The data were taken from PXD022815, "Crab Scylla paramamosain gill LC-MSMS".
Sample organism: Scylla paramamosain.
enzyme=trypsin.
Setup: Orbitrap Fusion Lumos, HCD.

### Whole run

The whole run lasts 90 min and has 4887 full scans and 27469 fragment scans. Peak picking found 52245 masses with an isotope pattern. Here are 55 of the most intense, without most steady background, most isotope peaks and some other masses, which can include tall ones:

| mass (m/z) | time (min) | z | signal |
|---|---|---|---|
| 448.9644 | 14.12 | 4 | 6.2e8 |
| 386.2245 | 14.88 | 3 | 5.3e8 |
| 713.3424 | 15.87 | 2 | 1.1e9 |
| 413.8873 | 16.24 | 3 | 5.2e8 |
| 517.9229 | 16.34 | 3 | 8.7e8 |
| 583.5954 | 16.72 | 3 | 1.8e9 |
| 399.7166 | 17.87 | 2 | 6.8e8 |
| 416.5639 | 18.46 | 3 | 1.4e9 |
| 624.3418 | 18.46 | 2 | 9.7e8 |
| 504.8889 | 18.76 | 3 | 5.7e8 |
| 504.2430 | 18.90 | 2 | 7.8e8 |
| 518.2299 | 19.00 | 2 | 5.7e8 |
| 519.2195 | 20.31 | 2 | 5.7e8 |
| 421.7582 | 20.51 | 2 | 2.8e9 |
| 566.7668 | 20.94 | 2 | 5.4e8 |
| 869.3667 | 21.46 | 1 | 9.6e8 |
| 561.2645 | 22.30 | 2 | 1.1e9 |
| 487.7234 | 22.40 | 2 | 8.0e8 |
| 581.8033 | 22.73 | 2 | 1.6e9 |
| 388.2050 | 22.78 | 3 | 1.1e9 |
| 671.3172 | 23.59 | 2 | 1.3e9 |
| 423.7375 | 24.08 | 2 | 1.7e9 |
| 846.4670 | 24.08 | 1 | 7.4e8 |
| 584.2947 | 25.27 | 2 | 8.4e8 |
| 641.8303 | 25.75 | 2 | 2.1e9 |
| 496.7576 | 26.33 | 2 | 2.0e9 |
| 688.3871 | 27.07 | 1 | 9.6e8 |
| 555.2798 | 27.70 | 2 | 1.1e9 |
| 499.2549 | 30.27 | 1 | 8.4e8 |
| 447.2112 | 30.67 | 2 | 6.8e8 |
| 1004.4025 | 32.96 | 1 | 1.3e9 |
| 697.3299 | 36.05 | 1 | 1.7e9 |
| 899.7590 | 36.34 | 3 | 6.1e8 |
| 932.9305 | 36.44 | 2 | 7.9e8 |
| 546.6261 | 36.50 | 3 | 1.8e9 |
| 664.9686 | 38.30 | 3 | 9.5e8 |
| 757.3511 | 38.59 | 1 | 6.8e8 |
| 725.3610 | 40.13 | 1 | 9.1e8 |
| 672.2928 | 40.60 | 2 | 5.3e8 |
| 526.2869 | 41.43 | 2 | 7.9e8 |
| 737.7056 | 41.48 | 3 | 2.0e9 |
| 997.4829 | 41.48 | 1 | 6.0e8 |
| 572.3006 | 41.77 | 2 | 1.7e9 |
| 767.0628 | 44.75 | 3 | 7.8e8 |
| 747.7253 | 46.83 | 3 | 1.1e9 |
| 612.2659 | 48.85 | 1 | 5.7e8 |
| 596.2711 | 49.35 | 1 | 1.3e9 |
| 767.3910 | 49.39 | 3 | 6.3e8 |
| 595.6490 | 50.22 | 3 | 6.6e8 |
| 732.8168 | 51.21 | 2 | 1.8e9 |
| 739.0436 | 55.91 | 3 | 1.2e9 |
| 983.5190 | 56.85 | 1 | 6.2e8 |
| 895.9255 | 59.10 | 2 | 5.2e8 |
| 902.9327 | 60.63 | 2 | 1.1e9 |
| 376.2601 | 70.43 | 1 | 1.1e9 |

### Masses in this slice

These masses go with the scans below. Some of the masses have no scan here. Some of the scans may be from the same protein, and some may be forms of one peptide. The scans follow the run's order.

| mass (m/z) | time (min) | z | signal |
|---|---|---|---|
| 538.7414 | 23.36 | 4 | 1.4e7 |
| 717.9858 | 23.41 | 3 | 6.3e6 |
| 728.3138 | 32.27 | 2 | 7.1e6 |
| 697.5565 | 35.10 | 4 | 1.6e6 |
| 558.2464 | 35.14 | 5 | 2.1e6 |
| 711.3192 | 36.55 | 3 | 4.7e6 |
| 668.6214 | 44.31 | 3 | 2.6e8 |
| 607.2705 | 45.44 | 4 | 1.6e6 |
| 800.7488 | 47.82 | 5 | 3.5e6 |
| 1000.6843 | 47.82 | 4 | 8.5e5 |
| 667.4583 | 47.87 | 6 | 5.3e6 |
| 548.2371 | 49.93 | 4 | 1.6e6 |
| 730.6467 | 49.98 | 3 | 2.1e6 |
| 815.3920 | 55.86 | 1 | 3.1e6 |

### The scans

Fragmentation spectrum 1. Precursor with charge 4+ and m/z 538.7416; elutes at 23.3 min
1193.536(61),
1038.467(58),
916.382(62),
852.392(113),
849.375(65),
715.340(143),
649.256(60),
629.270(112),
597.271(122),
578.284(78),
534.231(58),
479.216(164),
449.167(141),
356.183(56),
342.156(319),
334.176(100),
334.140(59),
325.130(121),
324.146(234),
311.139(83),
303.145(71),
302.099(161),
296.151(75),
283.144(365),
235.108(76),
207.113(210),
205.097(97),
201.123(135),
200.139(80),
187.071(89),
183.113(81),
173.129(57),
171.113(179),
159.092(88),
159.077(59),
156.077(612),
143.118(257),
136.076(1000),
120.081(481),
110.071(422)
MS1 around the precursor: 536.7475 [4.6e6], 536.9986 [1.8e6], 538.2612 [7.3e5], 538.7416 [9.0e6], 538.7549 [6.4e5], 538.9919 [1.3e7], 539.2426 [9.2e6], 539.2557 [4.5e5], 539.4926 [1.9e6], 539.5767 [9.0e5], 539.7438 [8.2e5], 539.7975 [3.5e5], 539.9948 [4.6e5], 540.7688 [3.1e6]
Putative peptide: VAYFGEDIGM[Oxidation]NSHHVHWH, 99%
Peak identities:
156.077 y1
342.156 y2
479.216 y3
578.284 y4
715.340 y5
629.270 y10++
171.113 b2
334.176 b3
324.146 y2-H2O
1193.536 y10-CH4SO
597.271 y10-CH4SO++
143.118 a2
159.077 internal-GE-CO
187.071 internal-GE
205.097 internal-FG
207.113 internal-AY-CO
235.108 internal-AY
283.144 internal-YF-CO
302.099 internal-GED
311.139 internal-YF
334.140 internal-FGE
449.167 internal-FGED
110.071 imm H
120.081 imm F
136.076 imm Y
159.092 imm W

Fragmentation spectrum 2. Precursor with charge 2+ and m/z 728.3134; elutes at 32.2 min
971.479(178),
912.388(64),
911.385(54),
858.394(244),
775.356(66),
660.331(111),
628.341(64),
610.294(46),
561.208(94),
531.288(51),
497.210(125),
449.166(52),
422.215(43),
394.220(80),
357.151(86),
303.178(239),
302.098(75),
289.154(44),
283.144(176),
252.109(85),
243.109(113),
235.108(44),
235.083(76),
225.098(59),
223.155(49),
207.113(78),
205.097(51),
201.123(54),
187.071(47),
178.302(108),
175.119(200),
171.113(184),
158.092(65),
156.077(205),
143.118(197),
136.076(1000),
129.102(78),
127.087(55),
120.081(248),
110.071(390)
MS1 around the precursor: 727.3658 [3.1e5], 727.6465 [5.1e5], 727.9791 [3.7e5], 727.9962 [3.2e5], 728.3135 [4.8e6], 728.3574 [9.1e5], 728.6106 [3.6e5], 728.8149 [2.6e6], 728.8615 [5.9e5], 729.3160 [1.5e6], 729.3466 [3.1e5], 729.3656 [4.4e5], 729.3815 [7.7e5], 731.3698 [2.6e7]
Putative peptide: VAYFGEDIGM[Oxidation]NSH, 75%
Peak identities:
156.077 y1
243.109 y2
357.151 y3
561.208 y5
171.113 b2
225.098 y2-H2O
497.210 y5-CH4SO
610.294 y6-CH4SO
911.385 y9-CH4SO
143.118 a2
187.071 internal-GE
205.097 internal-FG
207.113 internal-AY-CO
235.108 internal-AY
302.098 internal-GED
449.166 internal-FGED
110.071 imm H
120.081 imm F
136.076 imm Y

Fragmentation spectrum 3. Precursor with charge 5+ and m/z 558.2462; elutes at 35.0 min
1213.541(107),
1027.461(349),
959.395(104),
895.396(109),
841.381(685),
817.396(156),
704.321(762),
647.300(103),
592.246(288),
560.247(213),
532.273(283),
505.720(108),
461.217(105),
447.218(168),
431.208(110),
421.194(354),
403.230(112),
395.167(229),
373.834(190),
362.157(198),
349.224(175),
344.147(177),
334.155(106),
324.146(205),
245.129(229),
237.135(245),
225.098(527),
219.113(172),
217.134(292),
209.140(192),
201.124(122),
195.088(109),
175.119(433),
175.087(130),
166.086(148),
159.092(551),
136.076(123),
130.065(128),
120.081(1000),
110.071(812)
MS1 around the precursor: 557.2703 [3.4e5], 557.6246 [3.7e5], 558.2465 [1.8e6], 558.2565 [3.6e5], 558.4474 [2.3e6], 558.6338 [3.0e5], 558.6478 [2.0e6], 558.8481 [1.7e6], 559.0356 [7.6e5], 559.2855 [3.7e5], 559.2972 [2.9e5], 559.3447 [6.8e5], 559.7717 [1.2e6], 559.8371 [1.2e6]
Putative peptide: SHHVHWHM[Oxidation]DFPFWWHGDEIDR, 98%
Peak identities:
175.119 y1
403.230 y3
532.273 y4
647.300 y5
704.321 y6
841.381 y7
421.194 y7++
1027.461 y8
1213.541 y9
225.098 b2
362.157 b3
592.246 b9++
395.167 b9+++
505.720 y8-NH3++
344.147 b3-H2O
195.088 internal-HG
209.140 internal-HV-CO
217.134 internal-FP-CO
237.135 internal-HV
245.129 internal-FP
324.146 internal-HW
334.155 internal-FW
431.208 internal-PFW
110.071 imm H
120.081 imm F
159.092 imm W

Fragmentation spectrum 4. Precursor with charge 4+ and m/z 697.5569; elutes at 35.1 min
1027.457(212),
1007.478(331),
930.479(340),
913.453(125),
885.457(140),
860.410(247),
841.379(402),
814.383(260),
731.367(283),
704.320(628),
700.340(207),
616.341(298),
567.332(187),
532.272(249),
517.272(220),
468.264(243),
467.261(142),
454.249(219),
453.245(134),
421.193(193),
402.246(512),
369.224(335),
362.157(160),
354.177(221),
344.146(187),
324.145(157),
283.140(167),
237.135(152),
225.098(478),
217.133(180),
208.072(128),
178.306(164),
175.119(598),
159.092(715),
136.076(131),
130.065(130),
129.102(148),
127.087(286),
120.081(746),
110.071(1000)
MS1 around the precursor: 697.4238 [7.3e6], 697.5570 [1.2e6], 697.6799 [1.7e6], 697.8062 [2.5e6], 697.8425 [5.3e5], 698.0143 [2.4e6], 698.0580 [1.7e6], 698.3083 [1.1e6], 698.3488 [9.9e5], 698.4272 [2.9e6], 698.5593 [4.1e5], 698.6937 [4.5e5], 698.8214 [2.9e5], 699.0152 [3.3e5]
Same neutral mass as scan 3, at another charge and at about the same time. The peaks in common include scan 3's b2, b3, y1, y4, y6, y7, y7++ and y8.
Putative peptide: SHHVHWHM[Oxidation]DFPFWWHGDEIDR, 80%; or SHHVHWHMDFP[Oxidation]FWWHGDEIDR, 5%
The fragments leave the site open.
Peak identities (best match):
175.119 y1
532.272 y4
704.320 y6
841.379 y7
421.193 y7++
1027.457 y8
225.098 b2
362.157 b3
344.146 b3-H2O
237.135 internal-HV
324.145 internal-HW
110.071 imm H
120.081 imm F
159.092 imm W

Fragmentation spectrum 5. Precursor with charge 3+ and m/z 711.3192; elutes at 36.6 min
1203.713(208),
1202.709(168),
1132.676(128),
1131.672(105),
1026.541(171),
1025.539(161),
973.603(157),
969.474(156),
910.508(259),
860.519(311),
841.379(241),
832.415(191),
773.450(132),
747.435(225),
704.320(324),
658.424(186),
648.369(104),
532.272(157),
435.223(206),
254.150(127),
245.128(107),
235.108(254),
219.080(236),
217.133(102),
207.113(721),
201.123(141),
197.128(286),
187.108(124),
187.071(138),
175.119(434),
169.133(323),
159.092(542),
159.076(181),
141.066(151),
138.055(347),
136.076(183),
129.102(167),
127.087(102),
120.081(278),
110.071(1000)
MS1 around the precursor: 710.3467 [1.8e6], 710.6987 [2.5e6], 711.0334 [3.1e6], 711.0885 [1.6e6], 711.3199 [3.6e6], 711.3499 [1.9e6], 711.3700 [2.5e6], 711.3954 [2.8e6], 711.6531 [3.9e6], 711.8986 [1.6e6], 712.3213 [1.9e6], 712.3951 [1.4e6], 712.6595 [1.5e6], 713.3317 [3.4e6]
Putative peptide: HM[Oxidation]DFPFWWHGDEIDRK, 50%
Peak identities:
832.415 y7
969.474 y8
129.102 y1-H2O
110.071 imm H
120.081 imm F
159.092 imm W

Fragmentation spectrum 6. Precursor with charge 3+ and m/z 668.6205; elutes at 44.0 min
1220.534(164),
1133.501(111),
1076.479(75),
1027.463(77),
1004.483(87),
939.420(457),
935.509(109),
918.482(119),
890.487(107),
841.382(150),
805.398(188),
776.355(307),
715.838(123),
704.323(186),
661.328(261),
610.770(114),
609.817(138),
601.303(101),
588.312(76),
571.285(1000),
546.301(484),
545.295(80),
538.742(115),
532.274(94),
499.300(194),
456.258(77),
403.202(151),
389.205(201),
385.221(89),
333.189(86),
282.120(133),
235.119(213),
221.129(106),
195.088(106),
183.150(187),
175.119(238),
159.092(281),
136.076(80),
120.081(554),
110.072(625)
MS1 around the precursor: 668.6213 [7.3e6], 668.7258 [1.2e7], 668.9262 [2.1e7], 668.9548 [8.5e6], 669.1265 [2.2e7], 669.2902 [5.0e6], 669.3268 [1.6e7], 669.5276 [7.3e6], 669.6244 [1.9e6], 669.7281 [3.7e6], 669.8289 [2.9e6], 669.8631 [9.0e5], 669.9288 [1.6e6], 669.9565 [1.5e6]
Relative to scan 3, the neutral mass is about 783.35 Da lighter. Shared peaks include that scan's y1, y4, y6, y7 and y8.
Putative peptide: HM[Oxidation]DFPFWWHGDEIDR, 80%
Peak identities:
175.119 y1
532.274 y4
704.323 y6
841.382 y7
1027.463 y8
385.221 y3-H2O
110.072 imm H
120.081 imm F
159.092 imm W

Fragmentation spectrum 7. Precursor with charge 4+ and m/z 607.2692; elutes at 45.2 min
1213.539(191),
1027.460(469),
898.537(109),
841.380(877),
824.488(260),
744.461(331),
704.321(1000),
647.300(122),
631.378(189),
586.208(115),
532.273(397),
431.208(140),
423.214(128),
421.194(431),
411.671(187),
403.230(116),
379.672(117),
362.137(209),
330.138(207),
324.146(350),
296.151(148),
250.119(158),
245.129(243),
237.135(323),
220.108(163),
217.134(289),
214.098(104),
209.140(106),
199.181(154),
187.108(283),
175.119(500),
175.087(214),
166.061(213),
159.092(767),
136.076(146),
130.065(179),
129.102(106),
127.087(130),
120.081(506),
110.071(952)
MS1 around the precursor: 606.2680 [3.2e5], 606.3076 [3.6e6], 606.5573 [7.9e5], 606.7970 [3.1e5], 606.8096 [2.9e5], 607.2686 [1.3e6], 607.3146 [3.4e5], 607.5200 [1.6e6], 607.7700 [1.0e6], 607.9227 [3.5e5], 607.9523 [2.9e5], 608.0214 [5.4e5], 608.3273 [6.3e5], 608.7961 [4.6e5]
Against scan 3, the neutral mass is about 361.15 Da lighter. The peaks in common include scan 3's y1, y3, y4, y5, y6, y7, y7++ and y8. Shifted by that mass, divided by the ion's charge: scan 3's b9++ to 411.671 (b6++ here).
Putative peptide: VHWHM[Oxidation]DFPFWWHGDEIDR, 98%
Peak identities:
175.119 y1
403.230 y3
532.273 y4
647.300 y5
704.321 y6
841.380 y7
421.194 y7++
1027.460 y8
237.135 b2
423.214 b3
411.671 b6++
209.140 a2
1213.539 precursor++
217.134 internal-FP-CO
245.129 internal-FP
296.151 internal-HW-CO
324.146 internal-HW
431.208 internal-PFW
586.208 internal-WHM[Oxidation]D
110.071 imm H
120.081 imm F
159.092 imm W

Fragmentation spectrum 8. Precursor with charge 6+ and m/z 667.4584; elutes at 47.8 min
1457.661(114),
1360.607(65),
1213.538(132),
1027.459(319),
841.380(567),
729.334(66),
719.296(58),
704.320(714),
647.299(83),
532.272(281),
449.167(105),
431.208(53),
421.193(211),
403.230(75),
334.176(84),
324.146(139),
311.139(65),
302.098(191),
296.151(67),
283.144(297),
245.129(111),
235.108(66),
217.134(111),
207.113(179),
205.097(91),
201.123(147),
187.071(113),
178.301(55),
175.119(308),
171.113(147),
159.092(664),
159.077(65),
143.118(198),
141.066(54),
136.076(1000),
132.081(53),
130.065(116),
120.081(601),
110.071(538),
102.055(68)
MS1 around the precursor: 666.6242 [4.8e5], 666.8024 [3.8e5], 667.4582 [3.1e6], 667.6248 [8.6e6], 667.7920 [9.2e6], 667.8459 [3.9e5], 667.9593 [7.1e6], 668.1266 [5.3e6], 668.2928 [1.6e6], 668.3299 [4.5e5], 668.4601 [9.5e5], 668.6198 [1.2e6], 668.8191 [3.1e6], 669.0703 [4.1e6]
Compared with scan 3, the neutral mass is about 1212.51 Da heavier. Shared peaks include scan 3's y1, y3, y4, y5, y6, y7, y7++ and y8.
Putative peptide: VAYFGEDIGM[Oxidation]NSHHVHWHM[Oxidation]DFPFWWHGDEIDR, 90%
Peak identities:
175.119 y1
403.230 y3
532.272 y4
647.299 y5
704.320 y6
841.380 y7
421.193 y7++
1027.459 y8
1360.607 y10
1457.661 y11
729.334 y11++
171.113 b2
334.176 b3
143.118 a2
159.077 internal-GE-CO
187.071 internal-GE
205.097 internal-FG
207.113 internal-AY-CO
217.134 internal-FP-CO
235.108 internal-AY
245.129 internal-FP
283.144 internal-YF-CO
296.151 internal-HW-CO
302.098 internal-GED
311.139 internal-YF
324.146 internal-HW
431.208 internal-PFW
449.167 internal-FGED
102.055 imm E
110.071 imm H
120.081 imm F
136.076 imm Y
159.092 imm W

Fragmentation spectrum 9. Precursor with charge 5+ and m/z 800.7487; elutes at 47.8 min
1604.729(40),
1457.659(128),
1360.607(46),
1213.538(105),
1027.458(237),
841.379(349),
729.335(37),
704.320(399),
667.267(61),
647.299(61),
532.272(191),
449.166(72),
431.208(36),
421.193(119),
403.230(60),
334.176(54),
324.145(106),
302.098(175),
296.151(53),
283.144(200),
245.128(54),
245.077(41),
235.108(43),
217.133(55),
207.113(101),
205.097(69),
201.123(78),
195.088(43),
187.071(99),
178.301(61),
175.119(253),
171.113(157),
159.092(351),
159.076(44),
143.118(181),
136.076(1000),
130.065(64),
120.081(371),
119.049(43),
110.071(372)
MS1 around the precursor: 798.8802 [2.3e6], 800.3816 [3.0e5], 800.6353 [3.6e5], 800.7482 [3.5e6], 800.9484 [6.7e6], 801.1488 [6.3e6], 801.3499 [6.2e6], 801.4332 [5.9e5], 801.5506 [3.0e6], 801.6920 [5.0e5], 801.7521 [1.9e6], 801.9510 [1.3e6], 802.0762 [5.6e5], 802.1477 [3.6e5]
The same neutral mass as scan 8, at another charge and at about the same time. Shared peaks include scan 8's y5, y6, y7, y7++, y8, y10, y11 and y11++.
Putative peptide: VAYFGEDIGM[Oxidation]NSHHVHWHM[Oxidation]DFPFWWHGDEIDR, 85%
Peak identities:
175.119 y1
403.230 y3
532.272 y4
647.299 y5
704.320 y6
841.379 y7
421.193 y7++
1027.458 y8
1360.607 y10
1457.659 y11
729.335 y11++
1604.729 y12
171.113 b2
334.176 b3
143.118 a2
159.076 internal-GE-CO
187.071 internal-GE
195.088 internal-HG
205.097 internal-FG
207.113 internal-AY-CO
217.133 internal-FP-CO
235.108 internal-AY
245.077 internal-ED
245.128 internal-FP
296.151 internal-HW-CO
302.098 internal-GED
324.145 internal-HW
431.208 internal-PFW
449.166 internal-FGED
110.071 imm H
120.081 imm F
136.076 imm Y
159.092 imm W

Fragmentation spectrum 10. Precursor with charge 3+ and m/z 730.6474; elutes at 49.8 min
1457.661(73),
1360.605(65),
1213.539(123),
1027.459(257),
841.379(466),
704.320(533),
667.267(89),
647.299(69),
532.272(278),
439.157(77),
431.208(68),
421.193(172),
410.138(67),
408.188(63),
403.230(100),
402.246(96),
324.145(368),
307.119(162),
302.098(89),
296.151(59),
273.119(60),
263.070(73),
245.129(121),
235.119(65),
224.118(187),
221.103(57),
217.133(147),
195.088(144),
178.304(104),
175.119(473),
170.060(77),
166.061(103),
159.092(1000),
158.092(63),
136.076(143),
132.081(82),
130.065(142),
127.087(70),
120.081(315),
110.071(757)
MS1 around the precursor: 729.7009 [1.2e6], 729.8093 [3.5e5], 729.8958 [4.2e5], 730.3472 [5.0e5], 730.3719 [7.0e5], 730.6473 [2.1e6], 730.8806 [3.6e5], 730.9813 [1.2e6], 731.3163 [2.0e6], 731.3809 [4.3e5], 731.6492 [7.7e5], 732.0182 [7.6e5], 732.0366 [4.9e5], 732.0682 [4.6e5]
Relative to scan 7, the neutral mass is about 236.13 Da lighter. Shared peaks include that scan's y1, y3, y4, y5, y6, y7, y7++ and y8.
Putative peptide: WHM[Oxidation]DFPFWWHGDEIDR, 98%
Peak identities:
175.119 y1
403.230 y3
532.272 y4
647.299 y5
704.320 y6
841.379 y7
421.193 y7++
1027.459 y8
1213.539 y9
1360.605 y10
1457.661 y11
324.145 b2
158.092 y1-NH3
273.119 y2-NH3
296.151 a2
195.088 internal-HG
217.133 internal-FP-CO
245.129 internal-FP
263.070 internal-M[Oxidation]D
302.098 internal-GDE
410.138 internal-M[Oxidation]DF
431.208 internal-PFW
439.157 internal-HGDE
110.071 imm H
120.081 imm F
159.092 imm W

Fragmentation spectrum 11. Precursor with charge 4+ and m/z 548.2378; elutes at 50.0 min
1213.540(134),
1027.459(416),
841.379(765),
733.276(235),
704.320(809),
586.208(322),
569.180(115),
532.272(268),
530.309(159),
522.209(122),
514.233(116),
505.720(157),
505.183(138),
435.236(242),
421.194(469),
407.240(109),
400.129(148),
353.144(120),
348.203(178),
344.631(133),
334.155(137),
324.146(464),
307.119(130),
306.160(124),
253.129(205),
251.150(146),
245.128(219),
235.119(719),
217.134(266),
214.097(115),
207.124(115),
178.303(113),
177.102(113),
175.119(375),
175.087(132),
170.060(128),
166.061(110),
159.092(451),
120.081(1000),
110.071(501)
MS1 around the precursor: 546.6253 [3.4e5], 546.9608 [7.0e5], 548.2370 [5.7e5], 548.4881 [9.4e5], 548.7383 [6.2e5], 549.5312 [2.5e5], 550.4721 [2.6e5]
The same neutral mass as scan 10, in a different charge state and at about the same time. The peaks in common include scan 10's b2, y1, y4, y6, y7, y7++, y8 and y9.
Putative peptide: WHM[Oxidation]DFPFWWHGDEIDR, 99%
Peak identities:
175.119 y1
532.272 y4
704.320 y6
841.379 y7
421.194 y7++
1027.459 y8
514.233 y8++
1213.540 y9
324.146 b2
586.208 b4
733.276 b5
505.720 y8-NH3++
522.209 b4-CH4SO
217.134 internal-FP-CO
245.128 internal-FP
306.160 internal-FW-CO
334.155 internal-FW
400.129 internal-HM[Oxidation]D
110.071 imm H
120.081 imm F
159.092 imm W

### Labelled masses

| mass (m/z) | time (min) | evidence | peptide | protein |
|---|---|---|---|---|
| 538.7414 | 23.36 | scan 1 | VAYFGEDIGM[Oxidation]NSHHVHWH | Tyrosinase copper-binding domain-containing protein (A0AAW0UDF1) |
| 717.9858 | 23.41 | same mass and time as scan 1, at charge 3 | VAYFGEDIGM[Oxidation]NSHHVHWH | Tyrosinase copper-binding domain-containing protein (A0AAW0UDF1) |
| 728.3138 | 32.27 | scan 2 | VAYFGEDIGM[Oxidation]NSH (uncertain) | Tyrosinase copper-binding domain-containing protein (A0AAW0UDF1), if the peptide is right |
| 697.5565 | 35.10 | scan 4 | SHHVHWHM[Oxidation]DFPFWWHGDEIDR (site uncertain) | Tyrosinase copper-binding domain-containing protein (A0AAW0UDF1) |
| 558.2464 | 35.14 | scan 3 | SHHVHWHM[Oxidation]DFPFWWHGDEIDR | Tyrosinase copper-binding domain-containing protein (A0AAW0UDF1) |
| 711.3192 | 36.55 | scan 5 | HM[Oxidation]DFPFWWHGDEIDRK (uncertain) | Tyrosinase copper-binding domain-containing protein (A0AAW0UDF1), if the peptide is right |
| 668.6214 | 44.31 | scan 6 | HM[Oxidation]DFPFWWHGDEIDR (uncertain) | Tyrosinase copper-binding domain-containing protein (A0AAW0UDF1), if the peptide is right |
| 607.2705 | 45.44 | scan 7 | VHWHM[Oxidation]DFPFWWHGDEIDR | Tyrosinase copper-binding domain-containing protein (A0AAW0UDF1) |
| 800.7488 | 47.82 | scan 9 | VAYFGEDIGM[Oxidation]NSHHVHWHM[Oxidation]DFPFWWHGDEIDR | Tyrosinase copper-binding domain-containing protein (A0AAW0UDF1) |
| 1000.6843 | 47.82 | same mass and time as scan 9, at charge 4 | VAYFGEDIGM[Oxidation]NSHHVHWHM[Oxidation]DFPFWWHGDEIDR | Tyrosinase copper-binding domain-containing protein (A0AAW0UDF1) |
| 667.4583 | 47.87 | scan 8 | VAYFGEDIGM[Oxidation]NSHHVHWHM[Oxidation]DFPFWWHGDEIDR | Tyrosinase copper-binding domain-containing protein (A0AAW0UDF1) |
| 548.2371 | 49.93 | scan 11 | WHM[Oxidation]DFPFWWHGDEIDR | Tyrosinase copper-binding domain-containing protein (A0AAW0UDF1) |
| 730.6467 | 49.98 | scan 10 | WHM[Oxidation]DFPFWWHGDEIDR | Tyrosinase copper-binding domain-containing protein (A0AAW0UDF1) |
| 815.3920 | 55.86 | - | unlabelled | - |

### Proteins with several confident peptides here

- Scans 1, 3, 4, 7, 8, 9, 10 and 11: 5 peptides of Tyrosinase copper-binding domain-containing protein (O3P69_004988, A0AAW0UDF1). These scans cover residues 197-228 of its 834 residues. Scans 2, 5 and 6 may belong here too.